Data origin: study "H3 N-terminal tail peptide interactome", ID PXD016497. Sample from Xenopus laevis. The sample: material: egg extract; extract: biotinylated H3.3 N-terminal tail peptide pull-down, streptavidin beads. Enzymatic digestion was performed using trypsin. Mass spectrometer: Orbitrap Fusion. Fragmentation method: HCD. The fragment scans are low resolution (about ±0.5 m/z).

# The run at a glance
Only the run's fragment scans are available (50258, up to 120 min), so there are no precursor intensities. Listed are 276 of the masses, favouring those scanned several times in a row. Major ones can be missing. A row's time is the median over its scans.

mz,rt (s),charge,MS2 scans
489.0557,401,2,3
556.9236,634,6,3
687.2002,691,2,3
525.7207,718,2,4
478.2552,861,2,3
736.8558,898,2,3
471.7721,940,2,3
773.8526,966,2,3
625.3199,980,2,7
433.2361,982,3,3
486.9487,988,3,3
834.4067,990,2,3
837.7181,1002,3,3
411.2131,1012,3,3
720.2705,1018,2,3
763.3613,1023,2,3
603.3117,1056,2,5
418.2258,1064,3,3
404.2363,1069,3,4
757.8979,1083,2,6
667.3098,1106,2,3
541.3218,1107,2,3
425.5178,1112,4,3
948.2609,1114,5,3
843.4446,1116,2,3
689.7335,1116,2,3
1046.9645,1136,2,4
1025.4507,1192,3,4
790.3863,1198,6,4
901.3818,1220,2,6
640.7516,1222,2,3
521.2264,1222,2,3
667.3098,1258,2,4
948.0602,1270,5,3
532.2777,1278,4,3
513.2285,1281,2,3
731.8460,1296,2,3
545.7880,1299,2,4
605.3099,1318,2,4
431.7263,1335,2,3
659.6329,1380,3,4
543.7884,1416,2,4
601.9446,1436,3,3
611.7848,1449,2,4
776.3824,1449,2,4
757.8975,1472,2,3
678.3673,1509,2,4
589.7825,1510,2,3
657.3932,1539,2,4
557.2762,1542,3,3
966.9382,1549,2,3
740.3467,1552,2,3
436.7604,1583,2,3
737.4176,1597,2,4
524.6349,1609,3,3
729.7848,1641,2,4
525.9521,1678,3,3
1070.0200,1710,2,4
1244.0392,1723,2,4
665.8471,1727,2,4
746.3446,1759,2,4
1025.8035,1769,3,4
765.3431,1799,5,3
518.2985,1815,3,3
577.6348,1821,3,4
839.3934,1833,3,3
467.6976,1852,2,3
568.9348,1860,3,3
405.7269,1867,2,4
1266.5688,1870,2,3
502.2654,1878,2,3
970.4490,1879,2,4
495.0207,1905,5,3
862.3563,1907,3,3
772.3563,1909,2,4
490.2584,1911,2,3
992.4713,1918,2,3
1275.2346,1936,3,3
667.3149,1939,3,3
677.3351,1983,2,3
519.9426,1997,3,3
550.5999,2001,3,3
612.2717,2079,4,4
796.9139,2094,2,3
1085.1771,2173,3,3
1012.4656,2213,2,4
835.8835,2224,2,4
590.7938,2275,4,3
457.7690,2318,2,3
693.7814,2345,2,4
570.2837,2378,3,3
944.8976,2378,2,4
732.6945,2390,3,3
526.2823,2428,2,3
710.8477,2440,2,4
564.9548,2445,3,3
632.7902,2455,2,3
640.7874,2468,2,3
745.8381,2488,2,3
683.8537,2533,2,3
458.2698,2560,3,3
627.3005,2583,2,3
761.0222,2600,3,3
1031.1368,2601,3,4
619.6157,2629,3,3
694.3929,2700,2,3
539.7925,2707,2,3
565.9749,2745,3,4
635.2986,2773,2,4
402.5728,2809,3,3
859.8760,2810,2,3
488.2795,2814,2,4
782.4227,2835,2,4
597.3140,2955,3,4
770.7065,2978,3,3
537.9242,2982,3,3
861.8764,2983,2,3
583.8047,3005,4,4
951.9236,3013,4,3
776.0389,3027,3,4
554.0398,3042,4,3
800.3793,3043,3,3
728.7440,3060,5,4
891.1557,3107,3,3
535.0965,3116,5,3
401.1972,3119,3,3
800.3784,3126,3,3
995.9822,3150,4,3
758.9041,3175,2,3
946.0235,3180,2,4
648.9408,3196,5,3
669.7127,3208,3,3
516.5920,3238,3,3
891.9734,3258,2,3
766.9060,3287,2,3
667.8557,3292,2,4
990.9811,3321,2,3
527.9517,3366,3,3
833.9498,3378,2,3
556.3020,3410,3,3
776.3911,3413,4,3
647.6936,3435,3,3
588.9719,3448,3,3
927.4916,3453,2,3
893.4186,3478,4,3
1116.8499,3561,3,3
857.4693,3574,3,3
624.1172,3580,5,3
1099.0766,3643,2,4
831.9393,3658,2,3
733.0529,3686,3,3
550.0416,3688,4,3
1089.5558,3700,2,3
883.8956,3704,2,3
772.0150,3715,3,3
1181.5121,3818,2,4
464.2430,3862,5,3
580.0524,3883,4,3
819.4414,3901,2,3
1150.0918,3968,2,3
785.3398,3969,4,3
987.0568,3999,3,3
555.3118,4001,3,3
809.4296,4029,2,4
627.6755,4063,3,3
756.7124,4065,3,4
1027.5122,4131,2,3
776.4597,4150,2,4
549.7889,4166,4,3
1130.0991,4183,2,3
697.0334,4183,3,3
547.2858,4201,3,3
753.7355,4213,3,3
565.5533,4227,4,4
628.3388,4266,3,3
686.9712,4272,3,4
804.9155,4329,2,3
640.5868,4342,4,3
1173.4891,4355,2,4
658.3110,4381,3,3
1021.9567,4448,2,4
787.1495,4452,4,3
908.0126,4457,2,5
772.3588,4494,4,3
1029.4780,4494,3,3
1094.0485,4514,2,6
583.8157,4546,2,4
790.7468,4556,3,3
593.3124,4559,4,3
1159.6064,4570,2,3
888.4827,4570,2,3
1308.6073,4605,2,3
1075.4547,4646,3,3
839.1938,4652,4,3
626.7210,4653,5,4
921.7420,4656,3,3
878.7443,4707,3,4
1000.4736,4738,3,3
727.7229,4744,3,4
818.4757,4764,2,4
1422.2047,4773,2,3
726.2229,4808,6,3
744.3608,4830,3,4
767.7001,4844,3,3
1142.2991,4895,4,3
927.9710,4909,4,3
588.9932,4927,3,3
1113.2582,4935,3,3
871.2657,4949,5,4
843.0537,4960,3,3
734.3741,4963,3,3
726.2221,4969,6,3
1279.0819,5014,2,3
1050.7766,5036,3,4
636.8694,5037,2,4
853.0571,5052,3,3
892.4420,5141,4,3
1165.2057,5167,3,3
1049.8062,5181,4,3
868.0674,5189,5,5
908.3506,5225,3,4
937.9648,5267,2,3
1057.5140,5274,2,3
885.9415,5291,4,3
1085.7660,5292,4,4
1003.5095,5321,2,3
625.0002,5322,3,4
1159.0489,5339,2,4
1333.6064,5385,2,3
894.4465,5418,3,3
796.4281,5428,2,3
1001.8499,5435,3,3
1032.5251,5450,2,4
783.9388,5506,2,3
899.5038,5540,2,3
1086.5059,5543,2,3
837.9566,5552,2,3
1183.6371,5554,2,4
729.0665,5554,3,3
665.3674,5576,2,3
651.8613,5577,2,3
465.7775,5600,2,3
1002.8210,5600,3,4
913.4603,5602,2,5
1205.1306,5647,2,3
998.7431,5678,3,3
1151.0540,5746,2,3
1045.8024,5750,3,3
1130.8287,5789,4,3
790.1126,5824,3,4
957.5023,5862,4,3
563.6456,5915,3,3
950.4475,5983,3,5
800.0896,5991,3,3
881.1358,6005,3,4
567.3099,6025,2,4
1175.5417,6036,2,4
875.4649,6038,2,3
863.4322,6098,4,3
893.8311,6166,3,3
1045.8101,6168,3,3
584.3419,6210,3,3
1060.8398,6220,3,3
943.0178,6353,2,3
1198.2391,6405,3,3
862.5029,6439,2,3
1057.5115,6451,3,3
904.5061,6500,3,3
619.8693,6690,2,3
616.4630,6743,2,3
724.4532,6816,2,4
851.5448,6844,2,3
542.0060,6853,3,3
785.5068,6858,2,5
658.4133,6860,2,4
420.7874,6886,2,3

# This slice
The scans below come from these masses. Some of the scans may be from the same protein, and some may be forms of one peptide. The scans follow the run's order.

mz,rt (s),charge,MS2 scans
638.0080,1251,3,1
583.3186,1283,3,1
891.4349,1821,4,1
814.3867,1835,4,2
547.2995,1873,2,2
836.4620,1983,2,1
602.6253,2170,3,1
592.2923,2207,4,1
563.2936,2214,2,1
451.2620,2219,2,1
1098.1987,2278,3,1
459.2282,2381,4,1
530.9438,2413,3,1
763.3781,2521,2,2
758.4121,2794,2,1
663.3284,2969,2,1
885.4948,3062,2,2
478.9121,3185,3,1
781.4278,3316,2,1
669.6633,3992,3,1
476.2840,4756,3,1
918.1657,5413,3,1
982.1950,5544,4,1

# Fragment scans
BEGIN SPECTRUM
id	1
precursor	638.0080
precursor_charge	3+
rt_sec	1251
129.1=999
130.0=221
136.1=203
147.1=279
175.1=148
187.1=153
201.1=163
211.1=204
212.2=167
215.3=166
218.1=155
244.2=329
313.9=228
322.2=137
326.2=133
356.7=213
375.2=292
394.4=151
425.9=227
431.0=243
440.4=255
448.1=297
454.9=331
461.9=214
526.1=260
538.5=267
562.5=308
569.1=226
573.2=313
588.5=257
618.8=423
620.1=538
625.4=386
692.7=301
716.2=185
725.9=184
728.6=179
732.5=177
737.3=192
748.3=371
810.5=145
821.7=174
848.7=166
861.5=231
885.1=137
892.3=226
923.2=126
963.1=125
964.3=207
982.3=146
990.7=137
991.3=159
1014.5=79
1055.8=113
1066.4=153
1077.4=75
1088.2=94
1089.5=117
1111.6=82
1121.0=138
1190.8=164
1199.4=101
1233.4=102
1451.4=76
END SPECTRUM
Ions assigned:
m/z 147.1: y1+ +K
m/z 620.1: y5+
m/z 748.3: y6+ +Q
m/z 861.5: y7+ +L
m/z 848.7: y14++
m/z 461.9: b8++
m/z 526.1: b9++ +E
m/z 129.1: y1-H2O+
Putative peptide: SEVLRVTHELQAMRDK
Confidence in the match: 90%
Could also be: none
From: 26S proteasome regulatory subunit 6A-A (psmc3-a, O42587) (or a close relative)

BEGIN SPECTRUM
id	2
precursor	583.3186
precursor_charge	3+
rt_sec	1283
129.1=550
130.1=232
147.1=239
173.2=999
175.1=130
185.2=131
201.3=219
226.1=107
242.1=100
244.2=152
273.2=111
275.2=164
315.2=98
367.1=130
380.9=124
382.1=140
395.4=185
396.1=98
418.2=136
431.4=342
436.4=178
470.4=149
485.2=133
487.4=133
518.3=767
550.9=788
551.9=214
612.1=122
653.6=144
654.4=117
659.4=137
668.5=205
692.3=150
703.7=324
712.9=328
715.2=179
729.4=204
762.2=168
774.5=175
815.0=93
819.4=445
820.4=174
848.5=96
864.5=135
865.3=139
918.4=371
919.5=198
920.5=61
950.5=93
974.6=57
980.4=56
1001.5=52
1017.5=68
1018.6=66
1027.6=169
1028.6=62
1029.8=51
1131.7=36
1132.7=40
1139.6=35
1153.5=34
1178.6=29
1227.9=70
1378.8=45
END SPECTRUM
Ions assigned:
m/z 147.1: y1+ +K
m/z 275.2: y2+ +K
m/z 487.4: y4+ +IV
m/z 244.2: y4++
m/z 819.4: y8+
m/z 918.4: y9+ +V
m/z 1017.5: y10+ +V
m/z 1131.7: y11+ +N
m/z 774.5: y15++
m/z 129.1: y1-H2O+
m/z 815.0: y16-H2O++
m/z 173.2: a2+
m/z 820.4: y8+ isotope
m/z 919.5: y9+ isotope
Putative peptide: TVEGTENVVSSTGIVKK
Confidence in the match: 50%
Could also be: TVEGTENVVSSTGLVKK, 50%
Leucine and isoleucine cannot be told apart here.
From: Gamma-synuclein (XELAEV_18034947mg, A0A974CET7)

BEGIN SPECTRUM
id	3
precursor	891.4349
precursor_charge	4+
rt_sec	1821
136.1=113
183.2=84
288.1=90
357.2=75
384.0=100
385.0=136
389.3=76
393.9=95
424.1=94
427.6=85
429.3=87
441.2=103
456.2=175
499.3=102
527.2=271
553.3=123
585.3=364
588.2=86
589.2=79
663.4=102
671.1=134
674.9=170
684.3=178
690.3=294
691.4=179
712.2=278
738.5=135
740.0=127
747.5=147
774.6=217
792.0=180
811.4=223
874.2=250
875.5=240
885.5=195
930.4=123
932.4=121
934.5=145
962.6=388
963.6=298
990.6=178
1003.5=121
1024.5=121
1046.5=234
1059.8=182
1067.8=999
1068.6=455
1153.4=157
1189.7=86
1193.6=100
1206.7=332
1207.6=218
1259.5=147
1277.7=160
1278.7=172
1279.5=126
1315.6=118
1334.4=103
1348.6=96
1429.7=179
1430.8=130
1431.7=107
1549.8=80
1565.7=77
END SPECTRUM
Ions assigned:
m/z 389.3: y3+ +LEK
m/z 585.3: y5+ +PV
m/z 1206.7: y11+
m/z 1277.7: y12+ +A
m/z 1348.6: y13+ +A
m/z 674.9: y13++
m/z 792.0: y15++ +PH
m/z 962.6: y19++
m/z 1067.8: y21++ +PL
m/z 712.2: y21+++
m/z 1153.4: y23++ +GN
m/z 456.2: b4+
m/z 527.2: b5+ +A
m/z 690.3: b6+ +Y
m/z 747.5: b7+ +G
m/z 875.5: b8+ +Q
m/z 932.4: b9+ +G
m/z 1046.5: b11+ +GG
m/z 1315.6: b14+ +PDG
m/z 1429.7: b15+ +N
m/z 1565.7: y15-NH3+
m/z 1278.7: y26-H2O++
m/z 357.2: a3+
m/z 499.3: a5+
m/z 136.1: imm(Y)
m/z 1207.6: y11+ isotope
m/z 1430.8: b15+ isotope
Putative peptide: NRNAAYGQGGGPDGNPLGGVQPHAAPGNESHPVLEK
Confidence in the match: 99%
Could also be: none
From: YTH domain-containing family protein (ythdf1.S, A0A974BTF5)

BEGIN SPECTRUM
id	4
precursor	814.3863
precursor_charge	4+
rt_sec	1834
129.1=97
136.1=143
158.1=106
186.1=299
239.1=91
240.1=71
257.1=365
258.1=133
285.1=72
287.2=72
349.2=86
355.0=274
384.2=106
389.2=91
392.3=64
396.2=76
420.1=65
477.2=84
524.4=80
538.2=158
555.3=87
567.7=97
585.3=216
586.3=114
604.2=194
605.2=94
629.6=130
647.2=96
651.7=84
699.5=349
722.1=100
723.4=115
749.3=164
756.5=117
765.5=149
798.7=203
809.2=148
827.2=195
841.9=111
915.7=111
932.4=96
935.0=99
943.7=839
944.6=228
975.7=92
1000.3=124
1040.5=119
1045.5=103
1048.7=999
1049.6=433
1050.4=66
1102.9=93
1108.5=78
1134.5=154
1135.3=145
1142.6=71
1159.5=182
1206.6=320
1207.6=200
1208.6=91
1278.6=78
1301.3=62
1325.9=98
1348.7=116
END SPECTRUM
Ions assigned:
m/z 389.2: y3+ +LEK
m/z 585.3: y5+ +PV
m/z 555.3: y10++
m/z 1206.6: y11+ +P
m/z 1348.7: y13+ +AA
m/z 943.7: y19++
m/z 629.6: y19+++
m/z 1048.7: y21++ +PL
m/z 699.5: y21+++
m/z 1134.5: y23++ +GN
m/z 756.5: y23+++
m/z 827.2: y25+++ +PD
m/z 1325.9: y28++ +GGG
m/z 186.1: b2+ +NA
m/z 257.1: b3+ +A
m/z 420.1: b4+ +Y
m/z 477.2: b5+ +G
m/z 1045.5: b12+
m/z 841.9: b19++
m/z 396.2: y7-H2O++
m/z 158.1: a2+
m/z 392.3: a4+
m/z 129.1: y1-H2O+ or b3++
m/z 239.1: b3-H2O+ or b5++
m/z 1000.3: y20++ or y31+++
m/z 136.1: imm(Y)
m/z 1207.6: y11+ isotope
Putative peptide: NAAYGQGGGPDGNPLGGAQSHAAPGNESHPVLEK
Confidence in the match: 99%
Could also be: none
From: a variant or close relative of YTH domain-containing family protein (ythdf1.S, A0A974BTF5)

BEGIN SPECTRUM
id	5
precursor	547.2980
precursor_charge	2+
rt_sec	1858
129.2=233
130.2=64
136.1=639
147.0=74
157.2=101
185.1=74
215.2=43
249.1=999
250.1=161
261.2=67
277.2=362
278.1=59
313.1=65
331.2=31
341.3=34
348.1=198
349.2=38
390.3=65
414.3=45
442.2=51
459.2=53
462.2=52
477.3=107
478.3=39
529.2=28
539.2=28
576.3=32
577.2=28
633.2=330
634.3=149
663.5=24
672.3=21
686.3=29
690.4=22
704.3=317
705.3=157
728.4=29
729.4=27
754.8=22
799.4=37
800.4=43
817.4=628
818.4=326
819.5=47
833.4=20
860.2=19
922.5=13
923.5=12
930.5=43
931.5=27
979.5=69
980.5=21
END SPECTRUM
Ions assigned: -
Putative peptide: unassigned

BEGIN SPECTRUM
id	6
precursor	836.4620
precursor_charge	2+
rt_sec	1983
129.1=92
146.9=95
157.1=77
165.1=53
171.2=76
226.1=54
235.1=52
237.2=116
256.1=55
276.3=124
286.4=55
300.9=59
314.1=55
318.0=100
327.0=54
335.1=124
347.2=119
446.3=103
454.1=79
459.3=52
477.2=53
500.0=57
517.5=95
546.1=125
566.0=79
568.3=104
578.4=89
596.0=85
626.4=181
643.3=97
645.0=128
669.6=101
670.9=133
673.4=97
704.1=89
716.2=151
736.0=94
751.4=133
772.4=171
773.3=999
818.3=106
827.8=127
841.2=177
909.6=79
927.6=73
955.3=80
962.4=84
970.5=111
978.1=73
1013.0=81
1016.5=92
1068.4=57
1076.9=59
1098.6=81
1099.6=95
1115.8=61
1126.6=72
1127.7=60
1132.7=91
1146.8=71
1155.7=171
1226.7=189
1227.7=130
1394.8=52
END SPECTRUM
Ions assigned:
m/z 626.4: y5+
m/z 970.5: y8+ +ENT
m/z 1098.6: y9+ +Q
m/z 1155.7: y10+ +G
m/z 578.4: y10++
m/z 1226.7: y11+ +A
m/z 751.4: y13++ +FQ
m/z 171.2: b2+ +AV
m/z 318.0: b3+ +F
m/z 446.3: b4+ +Q
m/z 517.5: b5+ +A
m/z 157.1: y1-H2O+
m/z 927.6: b9-H2O+
m/z 1126.6: b11-NH3+
m/z 546.1: a6+
m/z 827.8: precursor-H2O++
m/z 1127.7: b11-NH3+ isotope
m/z 1227.7: y11+ isotope
Putative peptide: AVFQAGQENTPILKR
Confidence in the match: 99%
Could also be: none
From: Sodium/potassium-transporting ATPase subunit alpha-1 (atp1a1, Q92123)

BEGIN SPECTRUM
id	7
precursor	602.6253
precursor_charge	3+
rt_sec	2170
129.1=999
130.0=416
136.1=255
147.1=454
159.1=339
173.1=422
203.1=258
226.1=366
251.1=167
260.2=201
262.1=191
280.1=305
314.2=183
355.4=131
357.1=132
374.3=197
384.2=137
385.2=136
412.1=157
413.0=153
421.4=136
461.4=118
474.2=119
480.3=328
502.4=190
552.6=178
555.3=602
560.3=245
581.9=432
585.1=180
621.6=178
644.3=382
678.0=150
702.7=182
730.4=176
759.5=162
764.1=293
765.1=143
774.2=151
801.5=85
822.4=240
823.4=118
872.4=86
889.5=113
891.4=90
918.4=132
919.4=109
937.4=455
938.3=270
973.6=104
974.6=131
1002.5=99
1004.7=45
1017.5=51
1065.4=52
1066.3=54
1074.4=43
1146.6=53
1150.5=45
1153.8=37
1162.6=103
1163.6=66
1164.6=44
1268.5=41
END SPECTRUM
Ions assigned:
m/z 147.1: y1+ +K
m/z 260.2: y2+ +L
m/z 374.3: y3+ +N
m/z 560.3: y4+ +W
m/z 822.4: y6+ +FD
m/z 937.4: y7+ +D
m/z 1065.4: y8+ +K
m/z 1162.6: y9+ +P
m/z 581.9: y9++
m/z 764.1: y12++ +SYN
m/z 555.3: y13+++ +H
m/z 280.1: b3+ +AAH
m/z 644.3: b6+ +SYN
m/z 774.2: b13++
m/z 129.1: y1-H2O+
m/z 357.1: y3-NH3+
m/z 262.1: b3-H2O+
m/z 136.1: imm(Y)
m/z 159.1: imm(W)
m/z 823.4: y6+ isotope
m/z 938.3: y7+ isotope
m/z 1163.6: y9+ isotope
Putative peptide: AAHSYNPKDFDWNLK
Confidence in the match: 99%
Could also be: none
From: a variant or close relative of YTH domain-containing family protein (ythdf1.S, A0A974BTF5)

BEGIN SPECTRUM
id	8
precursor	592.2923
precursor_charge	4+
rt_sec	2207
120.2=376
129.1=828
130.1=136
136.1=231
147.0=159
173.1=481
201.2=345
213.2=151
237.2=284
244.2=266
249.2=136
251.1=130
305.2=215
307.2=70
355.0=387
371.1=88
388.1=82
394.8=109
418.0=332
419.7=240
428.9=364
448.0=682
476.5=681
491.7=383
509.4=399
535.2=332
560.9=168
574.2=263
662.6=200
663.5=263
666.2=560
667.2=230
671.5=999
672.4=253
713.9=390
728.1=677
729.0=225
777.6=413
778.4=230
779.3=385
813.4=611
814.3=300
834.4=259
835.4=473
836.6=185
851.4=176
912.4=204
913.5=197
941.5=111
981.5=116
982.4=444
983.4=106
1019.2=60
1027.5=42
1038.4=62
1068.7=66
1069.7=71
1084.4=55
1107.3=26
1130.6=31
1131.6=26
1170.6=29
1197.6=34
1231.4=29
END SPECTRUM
Ions assigned:
m/z 147.0: y1+ +K
m/z 305.2: y3+ +SA
m/z 535.2: y5+ +ET
m/z 666.2: y6+ +M
m/z 813.4: y7+ +F
m/z 912.4: y8+ +V
m/z 574.2: b10++
m/z 428.9: b11+++ +H
m/z 671.5: b12++ +G
m/z 448.0: b12+++
m/z 728.1: b13++ +L
m/z 777.6: b14++ +V
m/z 851.4: b15++ +F
m/z 129.1: y1-H2O+
m/z 1130.6: b10-NH3+
m/z 834.4: a8+
m/z 981.5: b17++ or y18-H2O++
m/z 120.2: imm(F)
m/z 667.2: y6+ isotope
m/z 814.3: y7+ isotope
m/z 1131.6: b10-NH3+ isotope
Putative peptide: KEEGEAFAREHGLVFMETSAK
Confidence in the match: 99%
Could also be: none
From: MGC131016 protein (rab2a.L, Q2VPM6)

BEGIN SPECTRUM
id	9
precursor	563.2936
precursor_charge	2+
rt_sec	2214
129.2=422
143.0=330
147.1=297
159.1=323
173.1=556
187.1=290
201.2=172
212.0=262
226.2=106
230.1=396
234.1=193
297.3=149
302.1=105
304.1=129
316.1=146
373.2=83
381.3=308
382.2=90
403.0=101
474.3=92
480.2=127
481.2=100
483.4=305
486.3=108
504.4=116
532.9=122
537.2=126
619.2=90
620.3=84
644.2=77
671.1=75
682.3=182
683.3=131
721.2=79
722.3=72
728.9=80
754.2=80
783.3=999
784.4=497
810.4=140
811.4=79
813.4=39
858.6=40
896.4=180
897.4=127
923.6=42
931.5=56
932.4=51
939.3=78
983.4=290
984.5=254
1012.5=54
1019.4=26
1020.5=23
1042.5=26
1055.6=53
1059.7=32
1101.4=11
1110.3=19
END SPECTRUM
Ions assigned:
m/z 147.1: y1+ +K
m/z 234.1: y2+ +S
m/z 381.3: y3+ +F
m/z 480.2: y4+ +V
m/z 682.3: y6+ +SD
m/z 783.3: y7+ +T
m/z 896.4: y8+ +I
m/z 983.4: y9+ +S
m/z 143.0: b2+ +AA
m/z 230.1: b3+ +S
m/z 129.2: y1-H2O+
m/z 483.4: y9-H2O++
m/z 212.0: b3-H2O+
m/z 382.2: y3+ isotope
m/z 784.4: y7+ isotope
m/z 897.4: y8+ isotope
Putative peptide: AASITSDVFSK
Confidence in the match: 99%
Could also be: none
From: FACT complex subunit SPT16 (supt16h, Q9W603)

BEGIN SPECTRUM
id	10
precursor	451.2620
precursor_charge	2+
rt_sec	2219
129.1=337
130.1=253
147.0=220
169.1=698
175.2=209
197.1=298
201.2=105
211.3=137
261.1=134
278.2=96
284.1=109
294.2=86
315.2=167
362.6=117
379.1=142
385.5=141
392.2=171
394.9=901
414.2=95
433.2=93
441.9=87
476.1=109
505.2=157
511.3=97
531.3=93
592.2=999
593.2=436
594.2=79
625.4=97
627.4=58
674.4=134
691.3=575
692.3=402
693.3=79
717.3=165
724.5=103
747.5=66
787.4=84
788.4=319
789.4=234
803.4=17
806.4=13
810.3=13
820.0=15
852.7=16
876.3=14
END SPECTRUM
Ions assigned:
m/z 147.0: y1+ +K
m/z 278.2: y2+ +M
m/z 392.2: y3+ +N
m/z 505.2: y4+ +L
m/z 592.2: y5+ +S
m/z 691.3: y6+ +V
m/z 788.4: y7+ +P
m/z 394.9: y7++
m/z 129.1: y1-H2O+
m/z 261.1: y2-NH3+
m/z 379.1: b4-H2O+
m/z 593.2: y5+ isotope
Putative peptide: IPVSLNMK
Confidence in the match: 99%
Could also be: none
From: palmitoyl-protein hydrolase (lypla2.L, A0A1L8HFY0)

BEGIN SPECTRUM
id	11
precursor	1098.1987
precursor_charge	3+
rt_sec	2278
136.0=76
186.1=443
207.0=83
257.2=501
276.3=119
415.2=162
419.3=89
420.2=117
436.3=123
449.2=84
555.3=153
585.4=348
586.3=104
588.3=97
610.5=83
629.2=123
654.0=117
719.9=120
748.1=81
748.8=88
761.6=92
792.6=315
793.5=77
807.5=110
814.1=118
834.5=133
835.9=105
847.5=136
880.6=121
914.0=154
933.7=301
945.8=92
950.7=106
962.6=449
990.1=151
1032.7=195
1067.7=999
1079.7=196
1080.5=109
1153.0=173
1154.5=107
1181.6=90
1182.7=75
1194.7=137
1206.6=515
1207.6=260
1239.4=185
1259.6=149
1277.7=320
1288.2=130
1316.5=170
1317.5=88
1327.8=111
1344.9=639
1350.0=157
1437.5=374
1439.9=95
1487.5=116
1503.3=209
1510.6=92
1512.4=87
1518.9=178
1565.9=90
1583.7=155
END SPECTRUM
Compared with scan 3, this peptide measures about 270.14 Da lighter. Shared peaks include that scan's y5+, y11+, y12+, y19++, y21++ and y23++. Shifted by that mass: that scan's b4+ to 186.1 (b2+ here), b5+ to 257.2 (b3+ here), b6+ to 420.2 (b4+ here).
Ions assigned:
m/z 276.3: y2+ +EK
m/z 585.4: y5+ +PVL
m/z 555.3: y10++
m/z 1206.6: y11+ +P
m/z 1277.7: y12+ +A
m/z 962.6: y19++
m/z 1067.7: y21++ +PL
m/z 1153.0: y23++ +GN
m/z 807.5: y24+++ +D
m/z 1316.5: y27++ +GGP
m/z 1344.9: y28++ +G
m/z 1437.5: y30++ +GQ
m/z 1518.9: y31++ +Y
m/z 186.1: b2+ +NA
m/z 257.2: b3+ +A
m/z 420.2: b4+ +Y
m/z 588.3: b6-NH3+
m/z 1239.4: b14-NH3+
m/z 933.7: y18++ or y29-H2O+++
m/z 1259.6: y25++ or y12-H2O+
m/z 136.0: imm(Y)
m/z 586.3: y5+ isotope
m/z 1207.6: y11+ isotope
Putative peptide: NAAYGQGGGPDGNPLGGVQPHAAPGNESHPVLEK
Confidence in the match: 90%
Could also be: none
From: YTH domain-containing family protein (ythdf1.S, A0A974BTF5)

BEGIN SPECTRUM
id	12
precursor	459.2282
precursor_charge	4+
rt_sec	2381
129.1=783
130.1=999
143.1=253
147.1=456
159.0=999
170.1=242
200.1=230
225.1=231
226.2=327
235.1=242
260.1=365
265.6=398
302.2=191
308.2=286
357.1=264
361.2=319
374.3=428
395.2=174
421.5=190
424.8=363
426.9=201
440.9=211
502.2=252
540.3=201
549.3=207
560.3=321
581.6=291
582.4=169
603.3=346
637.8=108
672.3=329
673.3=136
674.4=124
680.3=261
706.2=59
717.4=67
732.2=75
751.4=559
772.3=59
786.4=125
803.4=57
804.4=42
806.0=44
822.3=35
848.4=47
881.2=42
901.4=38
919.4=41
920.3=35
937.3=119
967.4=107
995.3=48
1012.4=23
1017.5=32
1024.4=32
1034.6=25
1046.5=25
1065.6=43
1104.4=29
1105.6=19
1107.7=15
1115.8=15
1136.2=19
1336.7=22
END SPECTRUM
Ions assigned:
m/z 147.1: y1+ +K
m/z 260.1: y2+ +L
m/z 374.3: y3+ +N
m/z 560.3: y4+ +W
m/z 822.3: y6+ +FD
m/z 937.3: y7+ +D
m/z 1065.6: y8+ +K
m/z 581.6: y9++ +P
m/z 308.2: b3+ +AVH
m/z 395.2: b4+ +S
m/z 672.3: b6+ +YN
m/z 1012.4: b9+ +PKD
m/z 637.8: b11++ +FD
m/z 129.1: y1-H2O+
m/z 130.1: y1-NH3+
m/z 357.1: y3-NH3+
m/z 919.4: y7-H2O+
m/z 540.3: b5-H2O+
m/z 995.3: b9-NH3+
m/z 143.1: a2+
m/z 159.0: imm(W)
m/z 673.3: b6+ isotope
Putative peptide: AVHSYNPKDFDWNLK
Confidence in the match: 99%
Could also be: none
From: YTH domain-containing family protein (ythdf1.S, A0A974BTF5)

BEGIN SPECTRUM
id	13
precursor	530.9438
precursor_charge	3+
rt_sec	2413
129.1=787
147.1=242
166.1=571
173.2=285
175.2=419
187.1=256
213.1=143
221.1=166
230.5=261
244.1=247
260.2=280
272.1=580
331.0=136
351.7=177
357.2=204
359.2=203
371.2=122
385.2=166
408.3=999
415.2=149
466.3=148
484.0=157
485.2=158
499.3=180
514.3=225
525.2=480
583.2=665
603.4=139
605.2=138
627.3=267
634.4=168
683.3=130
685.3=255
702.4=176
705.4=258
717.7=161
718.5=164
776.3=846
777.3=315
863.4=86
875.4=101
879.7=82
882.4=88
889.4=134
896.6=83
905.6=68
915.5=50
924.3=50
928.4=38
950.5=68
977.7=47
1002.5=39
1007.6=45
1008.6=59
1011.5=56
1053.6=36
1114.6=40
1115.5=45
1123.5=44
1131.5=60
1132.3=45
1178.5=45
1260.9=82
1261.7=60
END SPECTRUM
Ions assigned:
m/z 175.2: y1+ +R
m/z 166.1: y2++ +R
m/z 702.4: y5+ +LEE
m/z 351.7: y5++
m/z 408.3: y6++ +I
m/z 717.7: y11++
m/z 385.2: b3+ +REV
m/z 776.3: b6+ +FED
m/z 889.4: b7+ +I
m/z 1002.5: b8+ +L
m/z 1131.5: b9+ +E
m/z 685.3: y5-NH3+
m/z 514.3: b4-H2O+
m/z 1114.6: b9-NH3+
m/z 129.1: a1+
m/z 357.2: a3+
m/z 331.0: y2+ or b5++
m/z 525.2: precursor-H2O+++
m/z 777.3: b6+ isotope
Putative peptide: REVFEDILEERR
Confidence in the match: 95%
Could also be: none
From: Dihydroxyacetone phosphate acyltransferase (gnpat.S, A0A8J0VC43)

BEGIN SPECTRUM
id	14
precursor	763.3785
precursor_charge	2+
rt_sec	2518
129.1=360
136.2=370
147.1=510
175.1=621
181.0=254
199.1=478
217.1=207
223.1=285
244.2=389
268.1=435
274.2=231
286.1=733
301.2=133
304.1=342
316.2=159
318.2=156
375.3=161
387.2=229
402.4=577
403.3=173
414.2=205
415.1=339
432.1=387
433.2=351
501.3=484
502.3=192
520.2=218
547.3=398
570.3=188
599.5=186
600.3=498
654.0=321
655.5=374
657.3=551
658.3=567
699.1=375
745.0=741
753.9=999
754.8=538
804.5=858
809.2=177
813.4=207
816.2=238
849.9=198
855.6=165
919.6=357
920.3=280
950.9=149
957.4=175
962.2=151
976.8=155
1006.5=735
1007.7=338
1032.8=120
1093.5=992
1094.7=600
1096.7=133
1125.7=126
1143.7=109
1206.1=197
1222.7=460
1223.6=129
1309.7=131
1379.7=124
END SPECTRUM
Ions assigned:
m/z 175.1: y1+ +R
m/z 274.2: y2+ +V
m/z 402.4: y3+ +K
m/z 501.3: y4+ +V
m/z 600.3: y5+ +V
m/z 804.5: y7+ +GF
m/z 919.6: y8+ +D
m/z 1006.5: y9+ +S
m/z 1093.5: y10+ +S
m/z 547.3: y10++
m/z 1222.7: y11+ +E
m/z 1309.7: y12+ +S
m/z 655.5: y12++
m/z 699.1: y13++ +S
m/z 217.1: b2+ +[+42.0106]-SS
m/z 304.1: b3+ +S
m/z 520.2: b5+ +ES
m/z 1379.7: y13-NH3+
m/z 199.1: b2-H2O+
m/z 286.1: b3-H2O+
m/z 415.1: b4-H2O+
m/z 403.3: y3+ isotope
m/z 502.3: y4+ isotope
m/z 1007.7: y9+ isotope
m/z 1094.7: y10+ isotope
m/z 1223.6: y11+ isotope
Putative peptide: [+42.0106]-SSSESSDGFVVKVR
Confidence in the match: 99%
Could also be: none
From: Heterogeneous nuclear ribonucleoprotein H1 L homeolog (hnrnph1.L, Q6DD57)

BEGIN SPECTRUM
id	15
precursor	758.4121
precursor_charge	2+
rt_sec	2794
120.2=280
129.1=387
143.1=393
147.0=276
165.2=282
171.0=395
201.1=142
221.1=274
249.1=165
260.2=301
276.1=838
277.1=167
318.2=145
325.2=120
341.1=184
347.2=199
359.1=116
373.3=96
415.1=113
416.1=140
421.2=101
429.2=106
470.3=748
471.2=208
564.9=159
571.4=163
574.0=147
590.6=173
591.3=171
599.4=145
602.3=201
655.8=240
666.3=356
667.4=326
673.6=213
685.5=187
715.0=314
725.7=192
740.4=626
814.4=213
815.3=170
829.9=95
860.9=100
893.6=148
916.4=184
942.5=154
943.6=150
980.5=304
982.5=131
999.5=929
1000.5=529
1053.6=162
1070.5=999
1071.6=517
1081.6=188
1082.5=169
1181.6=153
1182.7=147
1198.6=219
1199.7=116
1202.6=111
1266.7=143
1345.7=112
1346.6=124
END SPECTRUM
Relative to scan 6, the neutral mass is about 156.10 Da lighter. Recurring here: that scan's b2+ and b3+. Moved by the same mass: scan 6's y5+ to 470.3 (y4+ here), y8+ to 814.4 (y7+ here), y9+ to 942.5 (y8+ here), y10+ to 999.5 (y9+ here), y11+ to 1070.5 (y10+ here).
Ions assigned:
m/z 147.0: y1+ +K
m/z 260.2: y2+ +L
m/z 373.3: y3+ +I
m/z 470.3: y4+ +P
m/z 571.4: y5+ +T
m/z 685.5: y6+ +N
m/z 814.4: y7+ +E
m/z 942.5: y8+ +Q
m/z 999.5: y9+ +G
m/z 1070.5: y10+ +A
m/z 1198.6: y11+ +Q
m/z 1345.7: y12+ +F
m/z 673.6: y12++
m/z 171.0: b2+ +AV
m/z 318.2: b3+ +F
m/z 129.1: y1-H2O+
m/z 982.5: y9-NH3+
m/z 1181.6: y11-NH3+
m/z 429.2: b4-NH3+
m/z 143.1: a2+
m/z 471.2: y4+ isotope
m/z 1000.5: y9+ isotope
m/z 1071.6: y10+ isotope
m/z 1199.7: y11+ isotope
Putative peptide: AVFQAGQENTPILK
Confidence in the match: 99%
Could also be: none
From: Sodium/potassium-transporting ATPase subunit alpha-1 (atp1a1, Q92123)

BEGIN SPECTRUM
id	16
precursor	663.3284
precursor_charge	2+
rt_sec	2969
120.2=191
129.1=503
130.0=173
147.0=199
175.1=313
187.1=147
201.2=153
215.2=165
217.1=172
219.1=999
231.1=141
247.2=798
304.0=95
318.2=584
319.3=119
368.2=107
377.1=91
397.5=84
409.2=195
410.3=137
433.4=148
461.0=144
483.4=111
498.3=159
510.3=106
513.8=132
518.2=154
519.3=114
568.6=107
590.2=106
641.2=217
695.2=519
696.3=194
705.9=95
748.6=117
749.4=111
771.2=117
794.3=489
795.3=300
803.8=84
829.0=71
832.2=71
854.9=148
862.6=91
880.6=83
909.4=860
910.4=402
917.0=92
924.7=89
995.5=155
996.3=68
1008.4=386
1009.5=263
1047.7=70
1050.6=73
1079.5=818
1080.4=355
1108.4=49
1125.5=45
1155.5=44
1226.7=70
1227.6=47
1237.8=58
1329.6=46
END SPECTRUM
Ions assigned:
m/z 175.1: y1+ +R
m/z 409.2: y3+ +YA
m/z 695.2: y6+ +GND
m/z 794.3: y7+ +V
m/z 909.4: y8+ +D
m/z 1008.4: y9+ +V
m/z 1079.5: y10+ +A
m/z 1226.7: y11+ +F
m/z 247.2: b2+ +VF
m/z 318.2: b3+ +A
m/z 219.1: a2+
m/z 120.2: imm(F)
m/z 696.3: y6+ isotope
m/z 795.3: y7+ isotope
m/z 910.4: y8+ isotope
m/z 1009.5: y9+ isotope
m/z 1227.6: y11+ isotope
Putative peptide: VFAVDVGNDYAR
Confidence in the match: 99%
Could also be: none
From: Splicing factor, arginine/serine-rich 19 isoform X1 (scaf1.L, A0A1L8FND4)

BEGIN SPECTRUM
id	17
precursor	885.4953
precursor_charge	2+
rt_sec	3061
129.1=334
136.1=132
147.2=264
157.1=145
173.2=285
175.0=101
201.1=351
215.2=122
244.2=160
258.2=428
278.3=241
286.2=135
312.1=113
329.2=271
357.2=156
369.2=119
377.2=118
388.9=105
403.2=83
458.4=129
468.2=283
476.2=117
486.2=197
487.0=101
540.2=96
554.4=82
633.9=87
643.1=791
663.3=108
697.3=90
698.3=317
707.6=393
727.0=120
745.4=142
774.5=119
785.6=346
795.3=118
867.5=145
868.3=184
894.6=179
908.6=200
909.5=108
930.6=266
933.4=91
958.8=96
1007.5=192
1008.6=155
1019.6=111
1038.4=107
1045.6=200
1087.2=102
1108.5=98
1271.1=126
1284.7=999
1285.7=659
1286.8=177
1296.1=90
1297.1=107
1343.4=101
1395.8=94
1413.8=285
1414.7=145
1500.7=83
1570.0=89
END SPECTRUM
Ions assigned:
m/z 147.2: y1+ +K
m/z 278.3: y2+ +M
m/z 377.2: y3+ +V
m/z 476.2: y4+ +V
m/z 745.4: y7+ +GVI
m/z 930.6: y9+ +GK
m/z 1045.6: y10+ +D
m/z 1284.7: y13+ +PAA
m/z 643.1: y13++
m/z 1413.8: y14+ +E
m/z 707.6: y14++
m/z 1570.0: y16+ +GV
m/z 785.6: y16++
m/z 201.1: b2+ +TV
m/z 258.2: b3+ +G
m/z 357.2: b4+ +V
m/z 486.2: b5+ +E
m/z 129.1: y1-H2O+
m/z 1395.8: y14-H2O+
m/z 1007.5: b11-H2O+
m/z 173.2: a2+
m/z 329.2: a4+
m/z 458.4: a5+ or y4-H2O+
m/z 1008.6: b11-H2O+ isotope
m/z 1285.7: y13+ isotope
m/z 1414.7: y14+ isotope
Putative peptide: TVGVEPAADGKGVIVVMK
Confidence in the match: 99%
Could also be: none
From: Large ribosomal subunit protein eL28 (XELAEV_18035949mg, A0A974CGN8)

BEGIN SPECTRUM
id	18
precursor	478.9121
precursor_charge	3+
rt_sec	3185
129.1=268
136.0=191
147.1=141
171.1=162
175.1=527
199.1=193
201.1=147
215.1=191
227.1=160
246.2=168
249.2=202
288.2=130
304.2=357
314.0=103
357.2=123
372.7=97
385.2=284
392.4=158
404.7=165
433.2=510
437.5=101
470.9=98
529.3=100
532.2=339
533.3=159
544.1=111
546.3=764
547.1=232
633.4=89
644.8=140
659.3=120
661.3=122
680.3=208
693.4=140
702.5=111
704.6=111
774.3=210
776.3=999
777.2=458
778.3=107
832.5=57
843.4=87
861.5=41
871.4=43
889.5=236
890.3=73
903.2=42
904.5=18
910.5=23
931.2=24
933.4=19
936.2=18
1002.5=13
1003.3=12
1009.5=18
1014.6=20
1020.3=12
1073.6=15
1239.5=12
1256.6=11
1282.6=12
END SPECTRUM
Relative to scan 13, this peptide measures about 156.10 Da lighter. Recurring here: scan 13's b3+, b6+, b7+, b8+ and y1+. Moved by the same mass: scan 13's y5+ to 546.3 (y4+ here).
Ions assigned:
m/z 175.1: y1+ +R
m/z 304.2: y2+ +E
m/z 433.2: y3+ +E
m/z 546.3: y4+ +L
m/z 659.3: y5+ +I
m/z 774.3: y6+ +D
m/z 903.2: y7+ +E
m/z 385.2: b3+ +REV
m/z 532.2: b4+ +F
m/z 661.3: b5+ +E
m/z 776.3: b6+ +D
m/z 889.5: b7+ +I
m/z 1002.5: b8+ +L
m/z 529.3: y4-NH3+
m/z 871.4: b7-H2O+
m/z 129.1: a1+
m/z 357.2: a3+
m/z 533.3: b4+ isotope
m/z 547.1: y4+ isotope
m/z 777.2: b6+ isotope
m/z 890.3: b7+ isotope
Putative peptide: REVFEDILEER
Confidence in the match: 99%
Could also be: none
From: Dihydroxyacetone phosphate acyltransferase (gnpat.S, A0A8J0VC43)

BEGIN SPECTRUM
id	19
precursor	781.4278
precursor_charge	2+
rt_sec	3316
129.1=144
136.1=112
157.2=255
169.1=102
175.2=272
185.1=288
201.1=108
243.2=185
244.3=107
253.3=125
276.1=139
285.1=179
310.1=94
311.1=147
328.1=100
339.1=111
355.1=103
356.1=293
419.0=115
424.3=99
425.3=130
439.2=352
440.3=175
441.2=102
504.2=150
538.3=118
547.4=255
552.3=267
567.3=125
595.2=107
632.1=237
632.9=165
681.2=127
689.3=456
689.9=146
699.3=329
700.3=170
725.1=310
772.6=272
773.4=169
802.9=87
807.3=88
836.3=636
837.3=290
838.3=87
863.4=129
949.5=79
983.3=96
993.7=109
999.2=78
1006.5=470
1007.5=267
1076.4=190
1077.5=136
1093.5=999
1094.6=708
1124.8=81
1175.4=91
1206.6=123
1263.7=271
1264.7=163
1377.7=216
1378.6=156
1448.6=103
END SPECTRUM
Ions assigned:
m/z 175.2: y1+ +R
m/z 276.1: y2+ +T
m/z 439.2: y3+ +Y
m/z 552.3: y4+ +I
m/z 699.3: y5+ +F
m/z 836.3: y6+ +H
m/z 949.5: y7+ +I
m/z 1006.5: y8+ +G
m/z 1093.5: y9+ +S
m/z 547.4: y9++
m/z 1206.6: y10+ +L
m/z 1263.7: y11+ +G
m/z 1377.7: y12+ +N
m/z 689.3: y12++
m/z 1448.6: y13+ +A
m/z 725.1: y13++
m/z 185.1: b2+ +IA
m/z 356.1: b4+ +NG
m/z 863.4: b9+
m/z 339.1: b4-NH3+
m/z 328.1: a4+
m/z 157.2: a2+ or y1-H2O+
m/z 538.3: b6-H2O+ or y9-H2O++
m/z 772.6: precursor-H2O++
m/z 136.1: imm(Y)
m/z 700.3: y5+ isotope
m/z 837.3: y6+ isotope
m/z 1007.5: y8+ isotope
m/z 1094.6: y9+ isotope
m/z 1264.7: y11+ isotope
m/z 1378.6: y12+ isotope
Putative peptide: IANGLSGIHFIYTR
Confidence in the match: 99%
Could also be: none
From: Heterogeneous nuclear ribonucleoprotein H1 L homeolog (hnrnph1.L, Q6DD57)

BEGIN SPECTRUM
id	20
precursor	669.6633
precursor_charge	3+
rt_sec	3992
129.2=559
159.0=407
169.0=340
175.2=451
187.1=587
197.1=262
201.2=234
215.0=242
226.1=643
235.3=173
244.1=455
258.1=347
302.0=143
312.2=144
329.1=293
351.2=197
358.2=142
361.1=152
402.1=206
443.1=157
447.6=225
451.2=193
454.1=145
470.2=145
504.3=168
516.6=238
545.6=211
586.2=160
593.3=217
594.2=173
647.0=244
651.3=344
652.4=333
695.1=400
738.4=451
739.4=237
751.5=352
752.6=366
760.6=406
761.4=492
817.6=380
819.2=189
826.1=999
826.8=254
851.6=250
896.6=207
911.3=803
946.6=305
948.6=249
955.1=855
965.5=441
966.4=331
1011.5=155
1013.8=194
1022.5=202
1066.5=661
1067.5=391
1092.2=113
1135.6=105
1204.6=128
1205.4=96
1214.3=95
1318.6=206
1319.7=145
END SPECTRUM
Ions assigned:
m/z 175.2: y1+ +R
m/z 451.2: y3+ +FE
m/z 651.3: y5+ +SL
m/z 738.4: y6+ +S
m/z 851.6: y7+ +I
m/z 965.5: y8+ +N
m/z 1066.5: y9+ +T
m/z 402.1: y10+++ +H
m/z 695.1: y12++ +AN
m/z 760.6: y13++ +M
m/z 826.1: y14++ +M
m/z 911.3: y16++ +GL
m/z 187.1: b2+ +VS
m/z 244.1: b3+ +G
m/z 593.3: y10-H2O++
m/z 470.2: b5-H2O+
m/z 159.0: a2+
m/z 226.1: b3-H2O+ or y3++
m/z 739.4: y6+ isotope
m/z 966.4: y8+ isotope
m/z 1067.5: y9+ isotope
Putative peptide: VSGLMMANHTNISSLFER
Confidence in the match: 99%
Could also be: none
From: Tubulin gamma-1 chain (tubg1, P23330)

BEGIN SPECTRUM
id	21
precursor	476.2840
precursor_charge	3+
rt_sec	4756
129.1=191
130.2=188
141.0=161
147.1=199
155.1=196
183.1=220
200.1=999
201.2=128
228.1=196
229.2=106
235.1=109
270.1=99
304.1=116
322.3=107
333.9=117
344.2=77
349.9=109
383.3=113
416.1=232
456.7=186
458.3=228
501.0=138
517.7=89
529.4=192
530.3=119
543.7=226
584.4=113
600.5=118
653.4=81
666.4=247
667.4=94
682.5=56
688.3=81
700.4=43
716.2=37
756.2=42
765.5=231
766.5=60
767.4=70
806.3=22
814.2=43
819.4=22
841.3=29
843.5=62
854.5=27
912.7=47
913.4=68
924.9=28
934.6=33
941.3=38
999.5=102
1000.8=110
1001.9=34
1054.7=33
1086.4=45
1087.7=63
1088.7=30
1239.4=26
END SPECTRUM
Ions assigned:
m/z 147.1: y1+ +K
m/z 416.1: y4+ +GVL
m/z 529.4: y5+ +L
m/z 666.4: y6+ +H
m/z 333.9: y6++
m/z 765.5: y7+ +V
m/z 383.3: y7++
m/z 912.7: y8+ +F
m/z 456.7: y8++
m/z 999.5: y9+ +S
m/z 543.7: y10++ +S
m/z 600.5: y11++ +L
m/z 228.1: b2+ +NI
m/z 584.4: b11++
m/z 129.1: y1-H2O+
m/z 200.1: a2+
m/z 667.4: y6+ isotope
m/z 766.5: y7+ isotope
Putative peptide: NILSSFVHLGVLK
Confidence in the match: 99%
Could also be: none
From: Dihydroxyacetone phosphate acyltransferase (gnpat.S, A0A8J0VC43)

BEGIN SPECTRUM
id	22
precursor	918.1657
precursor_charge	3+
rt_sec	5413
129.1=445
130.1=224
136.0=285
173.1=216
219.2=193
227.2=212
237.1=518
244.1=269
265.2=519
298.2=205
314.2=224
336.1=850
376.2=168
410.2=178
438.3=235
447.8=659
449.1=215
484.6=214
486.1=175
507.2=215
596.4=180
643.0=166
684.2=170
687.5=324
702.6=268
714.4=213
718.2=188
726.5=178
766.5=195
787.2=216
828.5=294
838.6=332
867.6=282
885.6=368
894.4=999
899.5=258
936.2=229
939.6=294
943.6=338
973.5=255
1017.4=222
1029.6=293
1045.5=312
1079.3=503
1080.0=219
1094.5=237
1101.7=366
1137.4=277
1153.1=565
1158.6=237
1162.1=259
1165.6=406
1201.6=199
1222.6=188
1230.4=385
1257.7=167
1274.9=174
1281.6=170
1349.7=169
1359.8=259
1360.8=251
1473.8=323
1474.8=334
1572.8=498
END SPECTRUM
Ions assigned:
m/z 702.6: y6+
m/z 973.5: y9+ +ATV
m/z 1101.7: y11+ +GA
m/z 1359.8: y13+ +EE
m/z 1473.8: y14+ +N
m/z 1572.8: y15+ +V
m/z 787.2: y15++
m/z 943.6: y18++ +TVL
m/z 1029.6: y20++ +GD
m/z 1079.3: y21++ +V
m/z 1153.1: y22++ +F
m/z 265.2: b2+ +TY
m/z 336.1: b3+ +A
m/z 449.1: b4+ +L
m/z 596.4: b5+ +F
m/z 867.6: b8+ +VGD
m/z 129.1: y1-H2O+
m/z 237.1: a2+
m/z 1230.4: y12+ or b24-H2O++
m/z 136.0: imm(Y)
m/z 1360.8: y13+ isotope
m/z 1474.8: y14+ isotope
Putative peptide: TYALFVGDTVLVNEEGAATVLTNVKK
Confidence in the match: 99%
Could also be: none
From: FACT complex subunit SPT16 (supt16h, Q9W603)

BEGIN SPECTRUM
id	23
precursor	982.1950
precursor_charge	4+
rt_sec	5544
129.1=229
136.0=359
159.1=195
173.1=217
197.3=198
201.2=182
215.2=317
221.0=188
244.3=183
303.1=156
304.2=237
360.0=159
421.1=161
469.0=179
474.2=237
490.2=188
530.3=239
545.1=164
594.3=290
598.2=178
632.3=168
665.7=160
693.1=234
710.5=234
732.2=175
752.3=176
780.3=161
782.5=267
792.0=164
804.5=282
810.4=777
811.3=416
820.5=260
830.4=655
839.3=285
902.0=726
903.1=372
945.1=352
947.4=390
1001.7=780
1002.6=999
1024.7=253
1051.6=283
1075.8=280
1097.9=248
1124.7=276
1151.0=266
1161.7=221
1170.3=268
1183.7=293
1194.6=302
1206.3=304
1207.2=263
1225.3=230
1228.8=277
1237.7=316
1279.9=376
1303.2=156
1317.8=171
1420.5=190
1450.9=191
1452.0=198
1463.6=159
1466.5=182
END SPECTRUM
Ions assigned:
m/z 304.2: y2+ +ER
m/z 598.2: y4+ +MY
m/z 810.4: y6+ +PD
m/z 947.4: y7+ +H
m/z 474.2: y7++
m/z 792.0: y12++
m/z 820.5: y13++ +G
m/z 902.0: y14++ +Y
m/z 1001.7: y16++ +SL
m/z 1051.6: y17++ +V
m/z 1237.7: y31+++
m/z 215.2: b2+ +LT
m/z 710.5: b13++
m/z 839.3: b15++ +EQ
m/z 1463.6: y11-H2O+
m/z 197.3: b2-H2O+
m/z 804.5: a8+
m/z 136.0: imm(Y)
m/z 811.3: y6+ isotope
Putative peptide: LTDFGAARELDDDEQFVSLYGTEEYLHPDMYER picked at isotope +1
Confidence in the match: 90%
Could also be: none
From: Serine/threonine-protein kinase TBK1 (tbk1.S, A0A8J1MT90)

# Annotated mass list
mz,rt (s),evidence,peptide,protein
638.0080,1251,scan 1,SEVLRVTHELQAMRDK,psmc3-a (or a close relative)
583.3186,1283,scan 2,TVEGTENVVSSTGIVKK (I or L uncertain),Gamma-synuclein (A0A974CET7)
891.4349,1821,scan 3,NRNAAYGQGGGPDGNPLGGVQPHAAPGNESHPVLEK,ythdf1.S
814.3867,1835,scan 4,NAAYGQGGGPDGNPLGGAQSHAAPGNESHPVLEK,a variant or close relative of ythdf1.S
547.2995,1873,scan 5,unassigned,-
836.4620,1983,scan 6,AVFQAGQENTPILKR,atp1a1
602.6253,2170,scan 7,AAHSYNPKDFDWNLK,a variant or close relative of ythdf1.S
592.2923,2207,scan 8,KEEGEAFAREHGLVFMETSAK,rab2a.L
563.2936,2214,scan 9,AASITSDVFSK,supt16h
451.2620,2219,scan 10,IPVSLNMK,lypla2.L
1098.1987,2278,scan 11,NAAYGQGGGPDGNPLGGVQPHAAPGNESHPVLEK,ythdf1.S
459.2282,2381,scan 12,AVHSYNPKDFDWNLK,ythdf1.S
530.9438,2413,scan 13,REVFEDILEERR,gnpat.S
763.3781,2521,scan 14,[+42.0106]-SSSESSDGFVVKVR,hnrnph1.L
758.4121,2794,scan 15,AVFQAGQENTPILK,atp1a1
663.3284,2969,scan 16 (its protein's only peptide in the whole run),VFAVDVGNDYAR,scaf1.L (rests on one peptide)
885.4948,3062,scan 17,TVGVEPAADGKGVIVVMK,Large ribosomal subunit protein eL28 (A0A974CGN8)
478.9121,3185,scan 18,REVFEDILEER,gnpat.S
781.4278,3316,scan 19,IANGLSGIHFIYTR,hnrnph1.L
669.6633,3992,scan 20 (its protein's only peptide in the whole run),VSGLMMANHTNISSLFER,tubg1 (rests on one peptide)
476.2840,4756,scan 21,NILSSFVHLGVLK,gnpat.S
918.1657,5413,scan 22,TYALFVGDTVLVNEEGAATVLTNVKK,supt16h
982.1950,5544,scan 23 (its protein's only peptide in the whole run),LTDFGAARELDDDEQFVSLYGTEEYLHPDMYER picked at isotope +1,tbk1.S (rests on one peptide)

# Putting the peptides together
- Scans 3, 4, 7, 11 and 12: 5 peptides of YTH domain-containing family protein (ythdf1.S, A0A974BTF5) or of its close relatives.
- Scans 6 and 15: 2 peptides of Sodium/potassium-transporting ATPase subunit alpha-1 (atp1a1, Q92123). These scans cover residues 433-447 of its 1025 residues.
- Scans 9 and 22: 2 peptides of FACT complex subunit SPT16 (supt16h, Q9W603). These scans cover residues 187-197 and 399-424 of its 1035 residues.
- Scans 13, 18 and 21: 3 peptides of Dihydroxyacetone phosphate acyltransferase (gnpat.S, A0A8J0VC43). These scans cover residues 19-30 and 618-630 of its 668 residues.
- Scans 14 and 19: 2 peptides of Heterogeneous nuclear ribonucleoprotein H1 L homeolog (hnrnph1.L, Q6DD57). These scans cover residues 2-15 and 35-48 of its 456 residues.